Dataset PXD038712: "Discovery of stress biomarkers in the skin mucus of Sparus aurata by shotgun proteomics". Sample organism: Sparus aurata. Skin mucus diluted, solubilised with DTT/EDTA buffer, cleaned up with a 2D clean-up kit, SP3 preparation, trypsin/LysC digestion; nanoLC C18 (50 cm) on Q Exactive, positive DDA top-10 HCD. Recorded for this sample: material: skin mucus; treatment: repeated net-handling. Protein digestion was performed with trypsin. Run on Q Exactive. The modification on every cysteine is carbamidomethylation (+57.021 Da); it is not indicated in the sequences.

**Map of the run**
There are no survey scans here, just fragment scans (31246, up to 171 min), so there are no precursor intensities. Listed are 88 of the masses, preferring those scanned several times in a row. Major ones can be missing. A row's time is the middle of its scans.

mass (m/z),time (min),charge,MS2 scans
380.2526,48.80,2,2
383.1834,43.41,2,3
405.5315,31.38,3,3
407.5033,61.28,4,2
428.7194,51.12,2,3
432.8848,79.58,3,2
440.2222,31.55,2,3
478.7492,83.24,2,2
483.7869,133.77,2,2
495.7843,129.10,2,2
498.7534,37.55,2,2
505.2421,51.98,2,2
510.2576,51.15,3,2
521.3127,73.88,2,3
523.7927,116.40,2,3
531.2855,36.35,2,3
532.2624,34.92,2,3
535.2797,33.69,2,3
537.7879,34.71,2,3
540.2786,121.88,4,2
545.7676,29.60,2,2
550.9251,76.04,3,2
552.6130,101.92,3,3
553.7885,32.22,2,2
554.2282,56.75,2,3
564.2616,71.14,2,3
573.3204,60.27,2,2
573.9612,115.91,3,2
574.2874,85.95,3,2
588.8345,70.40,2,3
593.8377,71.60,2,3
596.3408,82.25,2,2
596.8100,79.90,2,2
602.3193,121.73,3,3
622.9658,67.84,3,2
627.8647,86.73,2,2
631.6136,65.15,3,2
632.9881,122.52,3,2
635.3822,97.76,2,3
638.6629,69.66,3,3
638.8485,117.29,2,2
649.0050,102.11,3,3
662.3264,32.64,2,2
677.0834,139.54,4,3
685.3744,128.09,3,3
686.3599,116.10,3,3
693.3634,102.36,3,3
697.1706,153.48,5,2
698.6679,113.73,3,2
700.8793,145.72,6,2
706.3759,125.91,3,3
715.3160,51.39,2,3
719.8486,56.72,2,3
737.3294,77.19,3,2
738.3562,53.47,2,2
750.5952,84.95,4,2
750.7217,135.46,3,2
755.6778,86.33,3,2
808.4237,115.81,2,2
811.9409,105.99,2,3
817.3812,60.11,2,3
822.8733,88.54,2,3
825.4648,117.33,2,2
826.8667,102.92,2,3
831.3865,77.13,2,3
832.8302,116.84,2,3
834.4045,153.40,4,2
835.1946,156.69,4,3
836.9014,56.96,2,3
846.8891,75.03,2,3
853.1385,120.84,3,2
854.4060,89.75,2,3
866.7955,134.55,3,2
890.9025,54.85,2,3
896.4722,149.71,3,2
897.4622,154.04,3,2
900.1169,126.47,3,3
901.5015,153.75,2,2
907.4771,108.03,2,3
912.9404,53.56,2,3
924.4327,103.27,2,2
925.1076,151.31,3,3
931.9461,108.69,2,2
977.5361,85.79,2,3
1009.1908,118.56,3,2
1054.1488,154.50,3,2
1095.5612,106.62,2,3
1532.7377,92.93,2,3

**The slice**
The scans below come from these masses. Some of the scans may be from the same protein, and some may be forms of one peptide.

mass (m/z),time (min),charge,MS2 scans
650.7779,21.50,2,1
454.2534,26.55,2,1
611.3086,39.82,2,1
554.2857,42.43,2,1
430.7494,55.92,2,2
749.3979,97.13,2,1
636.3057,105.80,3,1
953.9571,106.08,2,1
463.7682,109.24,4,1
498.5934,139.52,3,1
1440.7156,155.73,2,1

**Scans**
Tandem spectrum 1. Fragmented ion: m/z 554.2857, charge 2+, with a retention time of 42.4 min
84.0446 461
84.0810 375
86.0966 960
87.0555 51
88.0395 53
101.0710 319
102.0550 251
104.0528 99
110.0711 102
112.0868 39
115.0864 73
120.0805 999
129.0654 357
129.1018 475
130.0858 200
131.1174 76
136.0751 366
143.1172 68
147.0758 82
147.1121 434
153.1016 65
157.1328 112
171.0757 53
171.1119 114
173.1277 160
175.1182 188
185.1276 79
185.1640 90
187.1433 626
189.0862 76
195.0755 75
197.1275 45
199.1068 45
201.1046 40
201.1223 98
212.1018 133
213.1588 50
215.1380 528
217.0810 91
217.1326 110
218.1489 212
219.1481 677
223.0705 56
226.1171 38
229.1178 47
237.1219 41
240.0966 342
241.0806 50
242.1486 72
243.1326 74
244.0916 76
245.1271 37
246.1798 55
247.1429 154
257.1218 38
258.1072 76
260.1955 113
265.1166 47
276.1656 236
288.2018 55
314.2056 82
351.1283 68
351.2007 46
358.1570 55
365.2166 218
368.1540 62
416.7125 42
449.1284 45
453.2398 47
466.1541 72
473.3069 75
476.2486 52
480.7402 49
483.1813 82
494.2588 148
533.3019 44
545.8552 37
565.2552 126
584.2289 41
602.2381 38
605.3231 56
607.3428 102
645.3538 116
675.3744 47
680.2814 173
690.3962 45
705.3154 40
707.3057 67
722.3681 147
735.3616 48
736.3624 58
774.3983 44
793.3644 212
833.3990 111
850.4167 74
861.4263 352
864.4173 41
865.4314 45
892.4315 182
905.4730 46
First choice: FVSEGDGGVIK, 80%; anything else, 20%
Peak identities:
  84.0446 E-H2O immonium
  84.0810 K-NH3 immonium
  86.0966 L/I immonium
  88.0395 D immonium
  102.0550 E immonium
  120.0805 F immonium
  129.1018 y1-H2O
  130.0858 y1-NH3
  147.1121 y1
  219.1481 a2
  247.1429 b2
  260.1955 y2
  473.3069 y5
  645.3538 y7
  774.3983 y8
  861.4263 y9
Likely interfering peptide: EQQDLEFAK, charge 2, m/z 554.27; its peaks: y2 218.1489, b2 258.1072, y3 365.2166, y4 494.2588, y5 607.3428, y6 722.3681

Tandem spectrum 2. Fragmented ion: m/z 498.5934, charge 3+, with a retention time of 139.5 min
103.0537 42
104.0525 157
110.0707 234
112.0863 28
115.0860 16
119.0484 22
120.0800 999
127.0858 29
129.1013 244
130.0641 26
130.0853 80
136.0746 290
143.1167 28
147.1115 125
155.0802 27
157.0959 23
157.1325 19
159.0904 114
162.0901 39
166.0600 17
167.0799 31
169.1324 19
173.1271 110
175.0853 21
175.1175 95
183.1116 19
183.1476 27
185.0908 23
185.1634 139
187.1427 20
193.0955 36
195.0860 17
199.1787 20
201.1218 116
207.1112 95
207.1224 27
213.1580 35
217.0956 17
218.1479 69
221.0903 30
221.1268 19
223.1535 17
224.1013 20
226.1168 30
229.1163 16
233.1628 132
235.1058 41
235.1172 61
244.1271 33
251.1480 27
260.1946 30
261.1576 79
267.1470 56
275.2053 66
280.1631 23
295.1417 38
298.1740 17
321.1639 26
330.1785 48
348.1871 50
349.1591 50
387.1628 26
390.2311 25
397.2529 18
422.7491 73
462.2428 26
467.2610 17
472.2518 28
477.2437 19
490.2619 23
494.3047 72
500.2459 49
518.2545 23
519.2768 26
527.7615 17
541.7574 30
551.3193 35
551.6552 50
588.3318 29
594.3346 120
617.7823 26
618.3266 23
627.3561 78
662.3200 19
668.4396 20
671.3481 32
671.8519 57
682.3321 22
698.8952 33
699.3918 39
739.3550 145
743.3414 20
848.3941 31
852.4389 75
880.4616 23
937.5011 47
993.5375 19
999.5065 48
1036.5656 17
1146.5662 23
First choice: FSLFFLGYEDKK, 99%
Peak identities:
  120.0800 F immonium
  129.1013 y1-H2O
  130.0853 y1-NH3
  136.0746 Y immonium
  147.1115 y1
  207.1112 a2
  217.0956 b2-H2O
  235.1058 b2
  275.2053 y2
  330.1785 b3-H2O
  348.1871 b3
  390.2311 y3
  477.2437 b4-H2O
  519.2768 y4
  682.3321 y5
  739.3550 y6
  852.4389 y7
  999.5065 y8
  1146.5662 y9

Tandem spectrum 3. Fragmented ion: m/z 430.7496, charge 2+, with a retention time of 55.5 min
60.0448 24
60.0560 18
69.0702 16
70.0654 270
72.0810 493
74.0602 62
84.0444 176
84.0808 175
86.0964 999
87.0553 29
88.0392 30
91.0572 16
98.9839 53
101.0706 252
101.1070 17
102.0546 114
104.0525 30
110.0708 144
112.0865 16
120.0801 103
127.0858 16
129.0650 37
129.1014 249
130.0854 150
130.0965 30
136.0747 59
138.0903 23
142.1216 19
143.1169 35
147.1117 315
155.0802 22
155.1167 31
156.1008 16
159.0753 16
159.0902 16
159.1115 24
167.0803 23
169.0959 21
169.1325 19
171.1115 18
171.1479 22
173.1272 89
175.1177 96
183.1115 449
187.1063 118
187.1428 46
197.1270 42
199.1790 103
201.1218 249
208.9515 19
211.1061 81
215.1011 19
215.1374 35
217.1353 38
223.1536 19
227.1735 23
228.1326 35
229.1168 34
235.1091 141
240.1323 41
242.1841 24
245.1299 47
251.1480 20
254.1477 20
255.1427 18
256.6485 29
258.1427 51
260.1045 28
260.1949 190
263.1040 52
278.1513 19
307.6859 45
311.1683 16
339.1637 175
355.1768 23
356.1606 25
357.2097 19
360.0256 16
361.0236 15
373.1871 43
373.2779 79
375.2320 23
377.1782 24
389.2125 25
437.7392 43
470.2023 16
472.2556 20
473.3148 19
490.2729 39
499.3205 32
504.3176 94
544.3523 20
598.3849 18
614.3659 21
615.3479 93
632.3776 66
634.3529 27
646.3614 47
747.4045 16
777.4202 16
First choice: EVQMLLK, 99%
Peak identities:
  72.0810 V immonium
  84.0444 E-H2O immonium
  84.0808 K-NH3 immonium
  86.0964 L/I immonium
  101.0706 Q immonium
  101.1070 K immonium
  102.0546 a1
  104.0525 M immonium
  129.1014 y1-H2O
  130.0854 y1-NH3
  147.1117 y1
  199.1790 int(LL-CO)
  201.1218 a2
  211.1061 b2-H2O
  217.1353 int(ML-CO)
  227.1735 int(LL)
  228.1326 int(VQ)
  229.1168 b2
  242.1841 y2-H2O
  245.1299 int(ML)
  260.1045 int(QM)
  260.1949 y2
  339.1637 b3-H2O
  373.1871 int(QML)
  373.2779 y3
  470.2023 b4-H2O
  472.2556 int(VQML)
  504.3176 y4
  615.3479 y5-NH3
  632.3776 y5

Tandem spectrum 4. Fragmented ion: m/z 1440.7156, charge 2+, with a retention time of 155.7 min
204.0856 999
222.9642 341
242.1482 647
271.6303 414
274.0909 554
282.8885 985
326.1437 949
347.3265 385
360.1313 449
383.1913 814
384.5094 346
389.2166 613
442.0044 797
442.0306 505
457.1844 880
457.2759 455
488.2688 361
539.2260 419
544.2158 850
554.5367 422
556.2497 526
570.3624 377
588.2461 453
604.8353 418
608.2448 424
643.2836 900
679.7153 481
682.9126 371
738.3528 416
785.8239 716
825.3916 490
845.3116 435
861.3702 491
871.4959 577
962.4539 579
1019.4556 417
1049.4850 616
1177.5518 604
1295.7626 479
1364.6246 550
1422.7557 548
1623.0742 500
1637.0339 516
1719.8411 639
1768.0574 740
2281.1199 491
First choice: GLAFIQDPDGYWIEILSPNNMVSITS, 60%; anything else, 40%
Peak identities:
  242.1482 b3
  389.2166 b4
  488.2688 y5-H2O
  962.4539 y9
  1049.4850 y10
  1177.5518 b11

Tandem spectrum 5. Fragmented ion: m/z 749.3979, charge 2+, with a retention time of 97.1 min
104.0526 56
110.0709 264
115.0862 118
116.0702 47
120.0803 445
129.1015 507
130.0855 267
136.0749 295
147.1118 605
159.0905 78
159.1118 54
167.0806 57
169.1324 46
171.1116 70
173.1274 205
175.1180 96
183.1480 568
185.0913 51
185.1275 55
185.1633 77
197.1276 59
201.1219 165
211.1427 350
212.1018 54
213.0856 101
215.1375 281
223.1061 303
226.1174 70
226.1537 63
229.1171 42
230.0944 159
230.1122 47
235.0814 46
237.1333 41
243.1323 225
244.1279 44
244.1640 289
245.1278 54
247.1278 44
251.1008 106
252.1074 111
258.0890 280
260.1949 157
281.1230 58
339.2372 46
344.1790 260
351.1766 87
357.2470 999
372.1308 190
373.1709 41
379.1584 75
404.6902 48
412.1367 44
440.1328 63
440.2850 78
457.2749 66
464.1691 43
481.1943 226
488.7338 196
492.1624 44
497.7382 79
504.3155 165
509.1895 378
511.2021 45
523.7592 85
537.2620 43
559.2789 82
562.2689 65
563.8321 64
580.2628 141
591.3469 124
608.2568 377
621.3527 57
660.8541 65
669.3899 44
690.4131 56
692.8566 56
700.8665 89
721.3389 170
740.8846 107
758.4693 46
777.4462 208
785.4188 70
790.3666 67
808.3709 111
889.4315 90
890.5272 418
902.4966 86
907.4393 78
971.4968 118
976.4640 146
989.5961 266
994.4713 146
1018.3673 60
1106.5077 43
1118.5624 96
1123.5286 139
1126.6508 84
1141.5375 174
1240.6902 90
First choice: PCNHVLSVSFPIK, 99%
Peak identities:
  110.0709 H immonium
  120.0803 F immonium
  129.1015 y1-H2O
  130.0855 y1-NH3
  147.1118 y1
  173.1274 int(LS-CO)
  183.1480 int(PI-CO)
  201.1219 int(LS)
  211.1427 int(PI)
  230.0944 a2
  237.1333 int(HV)
  245.1278 int(FP)
  252.1074 int(NH)
  258.0890 b2
  260.1949 y2
  339.2372 y3-H2O
  351.1766 int(NHV)
  357.2470 y3
  372.1308 b3
  404.6902 b7(2+)
  412.1367 int(CNH)
  481.1943 a4
  488.7338 b9-H2O(2+)
  492.1624 b4-NH3
  497.7382 b9(2+)
  504.3155 y4
  509.1895 b4
  511.2021 int(CNHV)
  562.2689 b10-H2O(2+)
  563.8321 y10(2+)
  580.2628 a5
  591.3469 y5
  608.2568 b5
  690.4131 y6
  700.8665 y12(2+)
  721.3389 b6
  740.8846 precursor-NH3(2+)
  777.4462 y7
  790.3666 b7-H2O
  808.3709 b7
  889.4315 b8-H2O
  890.5272 y8
  907.4393 b8
  976.4640 b9-H2O
  989.5961 y9
  994.4713 b9
  1123.5286 b10-H2O
  1126.6508 y10
  1141.5375 b10
  1240.6902 y11

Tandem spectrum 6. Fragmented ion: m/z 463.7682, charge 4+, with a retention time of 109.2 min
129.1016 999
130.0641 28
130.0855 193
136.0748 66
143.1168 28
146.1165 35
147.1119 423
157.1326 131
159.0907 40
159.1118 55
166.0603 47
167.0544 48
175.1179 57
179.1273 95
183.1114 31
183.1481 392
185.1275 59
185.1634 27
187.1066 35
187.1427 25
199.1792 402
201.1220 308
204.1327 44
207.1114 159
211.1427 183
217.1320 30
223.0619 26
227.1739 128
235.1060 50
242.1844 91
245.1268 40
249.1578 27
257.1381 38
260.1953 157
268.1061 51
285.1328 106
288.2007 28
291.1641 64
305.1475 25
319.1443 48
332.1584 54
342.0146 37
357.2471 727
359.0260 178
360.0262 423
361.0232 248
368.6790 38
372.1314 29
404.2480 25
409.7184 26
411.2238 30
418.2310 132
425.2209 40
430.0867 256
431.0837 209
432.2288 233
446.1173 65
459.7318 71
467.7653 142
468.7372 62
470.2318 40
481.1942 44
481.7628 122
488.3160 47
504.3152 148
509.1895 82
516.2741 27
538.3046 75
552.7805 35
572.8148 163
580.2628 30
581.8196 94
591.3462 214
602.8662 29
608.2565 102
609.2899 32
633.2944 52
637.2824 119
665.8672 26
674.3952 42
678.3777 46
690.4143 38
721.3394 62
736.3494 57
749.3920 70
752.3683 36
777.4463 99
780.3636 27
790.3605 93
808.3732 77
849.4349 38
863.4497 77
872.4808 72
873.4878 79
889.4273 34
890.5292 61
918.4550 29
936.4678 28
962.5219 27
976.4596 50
Against scan 5, this peptide measures about 354.26 Da heavier. The peaks in common include that scan's y1, y2, y3, y4, y5, y6, y7 and y8. Shifted by that mass, divided by the ion's charge: that scan's b4 to 863.4497 (b7 here), b5 to 962.5219 (b8 here), b7(2+) to 581.8196 (b10(2+) here).
First choice: IIKPCNHVLSVSFPIK, 99%
Peak identities:
  129.1016 y1-H2O
  130.0855 y1-NH3
  147.1119 y1
  179.1273 y3(2+)
  199.1792 a2
  227.1739 b2
  242.1844 y2-H2O
  260.1953 y2
  332.1584 int(SFP)
  357.2471 y3
  372.1314 int(PCN)
  432.2288 b7(2+)
  481.7628 b8(2+)
  504.3152 y4
  509.1895 int(PCNH)
  538.3046 b9(2+)
  572.8148 b10-H2O(2+)
  581.8196 b10(2+)
  591.3462 y5
  608.2565 int(PCNHV)
  665.8672 b12-H2O(2+)
  690.4143 y6
  721.3394 int(PCNHVL)
  749.3920 y13(2+)
  777.4463 y7
  863.4497 b7
  890.5292 y8
  962.5219 b8

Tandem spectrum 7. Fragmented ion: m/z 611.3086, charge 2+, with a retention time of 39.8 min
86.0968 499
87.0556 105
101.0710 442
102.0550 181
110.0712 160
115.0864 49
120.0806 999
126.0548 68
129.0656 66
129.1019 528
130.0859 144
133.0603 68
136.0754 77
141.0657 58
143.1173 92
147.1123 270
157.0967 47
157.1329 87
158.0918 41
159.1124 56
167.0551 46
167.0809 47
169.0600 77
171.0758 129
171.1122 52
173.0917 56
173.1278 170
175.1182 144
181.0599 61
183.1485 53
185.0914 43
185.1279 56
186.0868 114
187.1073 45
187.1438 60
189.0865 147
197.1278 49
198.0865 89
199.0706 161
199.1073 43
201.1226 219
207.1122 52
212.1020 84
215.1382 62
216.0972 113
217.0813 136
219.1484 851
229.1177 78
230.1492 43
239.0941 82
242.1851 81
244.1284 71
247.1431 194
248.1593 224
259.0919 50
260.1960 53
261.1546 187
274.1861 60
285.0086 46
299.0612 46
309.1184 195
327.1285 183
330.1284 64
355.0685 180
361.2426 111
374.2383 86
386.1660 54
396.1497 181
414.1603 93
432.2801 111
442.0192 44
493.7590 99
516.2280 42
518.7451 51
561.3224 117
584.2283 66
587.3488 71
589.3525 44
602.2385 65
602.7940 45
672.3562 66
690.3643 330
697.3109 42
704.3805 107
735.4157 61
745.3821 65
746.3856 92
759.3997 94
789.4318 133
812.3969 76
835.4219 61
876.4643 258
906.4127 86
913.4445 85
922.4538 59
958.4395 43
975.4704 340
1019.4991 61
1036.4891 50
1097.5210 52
First choice: FVSEGDGGVIKN, 90%
Peak identities:
  86.0968 L/I immonium
  87.0556 N immonium
  102.0550 E immonium
  120.0806 F immonium
  133.0603 y1
  219.1484 a2
  244.1284 y2-NH3
  247.1431 b2
  261.1546 y2
  374.2383 y3
  587.3488 y6
  602.7940 precursor-NH3(2+)
  759.3997 y8
  958.4395 y10-NH3
  975.4704 y10
Likely interfering peptide: ESQSVEEALTK, charge 2, m/z 610.80; its peaks: y1 147.1123, b2 217.0813, y2 248.1593, y3 361.2426, y4 432.2801, y5 561.3224, y6 690.3643, y7 789.4318, y8 876.4643

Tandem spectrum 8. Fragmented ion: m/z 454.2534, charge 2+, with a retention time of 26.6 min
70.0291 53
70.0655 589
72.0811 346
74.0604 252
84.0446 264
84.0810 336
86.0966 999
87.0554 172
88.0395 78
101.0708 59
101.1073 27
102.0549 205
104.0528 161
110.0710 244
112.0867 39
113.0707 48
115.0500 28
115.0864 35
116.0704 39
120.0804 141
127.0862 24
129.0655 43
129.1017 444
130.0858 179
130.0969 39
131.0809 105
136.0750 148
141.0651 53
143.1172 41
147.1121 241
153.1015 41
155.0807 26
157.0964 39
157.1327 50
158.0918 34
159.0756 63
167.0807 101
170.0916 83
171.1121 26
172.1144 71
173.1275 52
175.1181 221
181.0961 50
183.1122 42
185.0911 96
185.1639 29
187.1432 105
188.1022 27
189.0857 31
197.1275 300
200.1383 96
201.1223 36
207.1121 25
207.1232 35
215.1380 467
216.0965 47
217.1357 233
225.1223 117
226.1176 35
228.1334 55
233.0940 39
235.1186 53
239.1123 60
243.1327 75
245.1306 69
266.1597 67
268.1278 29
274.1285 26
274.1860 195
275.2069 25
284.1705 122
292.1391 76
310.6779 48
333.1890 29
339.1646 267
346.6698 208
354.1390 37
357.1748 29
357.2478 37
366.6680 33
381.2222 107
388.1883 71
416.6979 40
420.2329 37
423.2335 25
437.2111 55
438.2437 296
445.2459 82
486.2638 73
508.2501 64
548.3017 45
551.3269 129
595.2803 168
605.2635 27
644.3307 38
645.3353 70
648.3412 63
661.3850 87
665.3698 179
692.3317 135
First choice: ELNLGPHK, 99%
Peak identities:
  70.0655 P immonium
  84.0446 E-H2O immonium
  84.0810 K-NH3 immonium
  86.0966 L/I immonium
  87.0554 N immonium
  101.1073 K immonium
  102.0549 a1
  110.0710 H immonium
  129.1017 y1-H2O
  130.0858 y1-NH3
  147.1121 y1
  215.1380 a2
  225.1223 b2-H2O
  243.1327 b2
  266.1597 y2-H2O
  284.1705 y2
  292.1391 int(GPH)
  333.1890 y6(2+)
  339.1646 b3-H2O
  357.1748 b3
  381.2222 y3
  420.2329 y4-H2O
  438.2437 y4
  445.2459 precursor-H2O(2+)
  551.3269 y5
  648.3412 y6-NH3
  665.3698 y6

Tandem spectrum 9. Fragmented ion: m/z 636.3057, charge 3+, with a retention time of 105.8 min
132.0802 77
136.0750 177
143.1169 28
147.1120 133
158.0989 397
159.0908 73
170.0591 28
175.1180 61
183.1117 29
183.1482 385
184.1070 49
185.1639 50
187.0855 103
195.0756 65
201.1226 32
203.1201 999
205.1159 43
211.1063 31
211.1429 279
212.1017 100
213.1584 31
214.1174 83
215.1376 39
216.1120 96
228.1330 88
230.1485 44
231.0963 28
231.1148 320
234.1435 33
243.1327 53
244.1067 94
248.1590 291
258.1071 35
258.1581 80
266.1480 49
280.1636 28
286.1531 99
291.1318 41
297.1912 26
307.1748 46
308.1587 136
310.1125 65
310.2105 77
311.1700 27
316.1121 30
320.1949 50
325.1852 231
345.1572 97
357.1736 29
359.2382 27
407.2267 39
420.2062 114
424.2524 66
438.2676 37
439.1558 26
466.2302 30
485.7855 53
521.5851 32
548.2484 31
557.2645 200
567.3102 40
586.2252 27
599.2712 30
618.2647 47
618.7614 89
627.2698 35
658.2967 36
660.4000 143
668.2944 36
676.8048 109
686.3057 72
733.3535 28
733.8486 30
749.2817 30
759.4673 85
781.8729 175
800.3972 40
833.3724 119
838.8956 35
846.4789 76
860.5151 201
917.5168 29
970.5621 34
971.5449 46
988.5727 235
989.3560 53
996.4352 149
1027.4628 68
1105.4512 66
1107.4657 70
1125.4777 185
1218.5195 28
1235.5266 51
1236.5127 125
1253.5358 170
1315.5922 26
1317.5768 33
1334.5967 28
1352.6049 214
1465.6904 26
First choice: MVNPIVQEYFEHGDTK, 99%
Peak identities:
  136.0750 Y immonium
  147.1120 y1
  183.1482 int(PI-CO)
  184.1070 int(NP-CO)
  185.1639 int(IV-CO)
  203.1201 a2
  211.1429 int(PI)
  212.1017 int(NP)
  213.1584 int(IV)
  214.1174 int(VN)
  228.1330 int(VQ)
  230.1485 y2-H2O
  231.1148 b2
  248.1590 y2
  258.1071 int(QE)
  310.1125 int(HGD)
  310.2105 int(PIV)
  311.1700 int(VNP)
  325.1852 int(NPI)
  345.1572 b3
  357.1736 int(VQE)
  420.2062 y4
  424.2524 int(VNPI)
  438.2676 int(PIVQ)
  439.1558 int(EHGD)
  521.5851 y13(3+)
  557.2645 y5
  567.3102 int(PIVQE)
  618.2647 y10-H2O(2+)
  618.7614 y10-NH3(2+)
  627.2698 y10(2+)
  668.2944 y6-H2O
  676.8048 y11(2+)
  686.3057 y6
  733.3535 y12(2+)
  733.8486 y12(2+) iso1
  781.8729 y13(2+)
  833.3724 y7
  838.8956 y14(2+)
  996.4352 y8
  1107.4657 y9-H2O
  1125.4777 y9
  1235.5266 y10-H2O
  1236.5127 y10-NH3
  1253.5358 y10
  1334.5967 y11-H2O
  1352.6049 y11
  1465.6904 y12

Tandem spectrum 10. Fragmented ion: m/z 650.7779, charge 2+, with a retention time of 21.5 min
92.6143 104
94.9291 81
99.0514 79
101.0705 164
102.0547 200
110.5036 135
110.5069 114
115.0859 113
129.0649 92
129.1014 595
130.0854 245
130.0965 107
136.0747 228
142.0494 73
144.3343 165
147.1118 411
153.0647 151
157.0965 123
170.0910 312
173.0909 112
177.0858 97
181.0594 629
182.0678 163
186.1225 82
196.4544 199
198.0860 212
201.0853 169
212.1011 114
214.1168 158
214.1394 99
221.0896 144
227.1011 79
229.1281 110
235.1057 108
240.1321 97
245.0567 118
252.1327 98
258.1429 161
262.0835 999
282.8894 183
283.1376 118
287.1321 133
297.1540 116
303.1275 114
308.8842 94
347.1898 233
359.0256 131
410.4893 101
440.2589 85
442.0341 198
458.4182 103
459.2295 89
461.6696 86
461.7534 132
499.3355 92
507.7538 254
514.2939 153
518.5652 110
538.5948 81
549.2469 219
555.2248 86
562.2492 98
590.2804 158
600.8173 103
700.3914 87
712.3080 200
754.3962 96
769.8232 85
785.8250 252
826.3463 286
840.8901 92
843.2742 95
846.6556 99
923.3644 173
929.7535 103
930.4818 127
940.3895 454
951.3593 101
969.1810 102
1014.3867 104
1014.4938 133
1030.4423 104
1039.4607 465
First choice: NM[+15.9949]VNNYSDAEK, 99%
Peak identities:
  102.0547 E immonium
  129.1014 y1-H2O
  130.0854 y1-NH3
  136.0747 Y immonium
  147.1118 y1
  198.0860 b2-CH4SO
  245.0567 b2-NH3
  258.1429 y2-H2O
  262.0835 b2
  297.1540 b3-CH4SO
  347.1898 y3
  549.2469 y5
  712.3080 y6
  826.3463 y7
  923.3644 y8-NH3
  940.3895 y8
  1039.4607 y9

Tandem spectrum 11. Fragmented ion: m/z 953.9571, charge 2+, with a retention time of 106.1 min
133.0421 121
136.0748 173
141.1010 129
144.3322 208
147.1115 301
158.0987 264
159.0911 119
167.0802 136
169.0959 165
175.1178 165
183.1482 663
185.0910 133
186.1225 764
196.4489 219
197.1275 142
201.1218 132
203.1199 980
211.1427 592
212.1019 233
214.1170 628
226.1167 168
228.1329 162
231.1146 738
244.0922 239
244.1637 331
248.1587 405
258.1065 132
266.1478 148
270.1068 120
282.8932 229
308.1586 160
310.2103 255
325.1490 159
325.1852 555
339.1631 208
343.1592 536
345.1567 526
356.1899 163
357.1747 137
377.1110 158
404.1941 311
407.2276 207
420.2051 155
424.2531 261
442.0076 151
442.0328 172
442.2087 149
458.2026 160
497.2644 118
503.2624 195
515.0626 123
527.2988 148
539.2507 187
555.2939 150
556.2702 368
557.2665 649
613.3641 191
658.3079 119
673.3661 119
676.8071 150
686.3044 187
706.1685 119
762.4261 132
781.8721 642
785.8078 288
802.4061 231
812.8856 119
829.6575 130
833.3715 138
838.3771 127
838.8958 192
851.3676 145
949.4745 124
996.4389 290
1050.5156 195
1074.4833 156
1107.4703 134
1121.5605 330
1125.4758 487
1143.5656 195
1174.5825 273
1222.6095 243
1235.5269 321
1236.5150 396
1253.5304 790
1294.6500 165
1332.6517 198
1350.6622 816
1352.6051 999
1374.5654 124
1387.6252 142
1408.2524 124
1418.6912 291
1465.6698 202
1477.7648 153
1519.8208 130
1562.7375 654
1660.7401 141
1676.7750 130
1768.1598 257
The same neutral mass as scan 9, at another charge and at about the same time. Shared peaks include scan 9's y8, y9, y10, y11, y11(2+), y12, y13(2+) and y14(2+).
First choice: MVNPIVQEYFEHGDTK, 99%
Peak identities:
  136.0748 Y immonium
  147.1115 y1
  183.1482 int(PI-CO)
  186.1225 int(VN-CO)
  203.1199 a2
  211.1427 int(PI)
  212.1019 int(NP)
  214.1170 int(VN)
  228.1329 int(VQ)
  231.1146 b2
  248.1587 y2
  258.1065 int(QE)
  310.2103 int(PIV)
  325.1852 int(NPI)
  339.1631 int(VQE-H2O)
  345.1567 b3
  357.1747 int(VQE)
  420.2051 y4
  424.2531 int(VNPI)
  442.2087 b4
  527.2988 a5
  539.2507 y5-H2O
  555.2939 b5
  557.2665 y5
  676.8071 y11(2+)
  686.3044 y6
  781.8721 y13(2+)
  833.3715 y7
  838.8958 y14(2+)
  996.4389 y8
  1107.4703 y9-H2O
  1125.4758 y9
  1235.5269 y10-H2O
  1236.5150 y10-NH3
  1253.5304 y10
  1352.6051 y11
  1465.6698 y12
  1562.7375 y13
  1676.7750 y14

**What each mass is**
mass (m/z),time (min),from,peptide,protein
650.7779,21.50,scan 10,NM[+15.9949]VNNYSDAEK,EPN2
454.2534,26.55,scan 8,ELNLGPHK,pdcd4a
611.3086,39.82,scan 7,FVSEGDGGVIKN,pdcd4a
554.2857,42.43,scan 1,FVSEGDGGVIK (uncertain),"pdcd4a, if the peptide is right"
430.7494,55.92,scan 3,EVQMLLK,pdcd4a
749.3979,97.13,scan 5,PCNHVLSVSFPIK,GLUD2
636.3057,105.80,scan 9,MVNPIVQEYFEHGDTK,pdcd4a
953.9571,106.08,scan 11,MVNPIVQEYFEHGDTK,pdcd4a
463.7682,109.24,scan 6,IIKPCNHVLSVSFPIK,GLUD2
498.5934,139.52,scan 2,FSLFFLGYEDKK,GLO1
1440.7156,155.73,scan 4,GLAFIQDPDGYWIEILSPNNMVSITS (uncertain),"GLO1, if the peptide is right"

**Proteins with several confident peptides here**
- Scans 3, 7, 8, 9 and 11: 4 peptides of Programmed cell death protein 4 (pdcd4a, A0A671X7B3). These scans cover residues 169-199 and 457-468 of its 468 residues. Scan 1 may belong here too.
- Scans 5 and 6: 2 peptides of glutamate dehydrogenase [NAD(P)(+)] (GLUD2, A0A671YX47). These scans cover residues 92-107 of its 542 residues.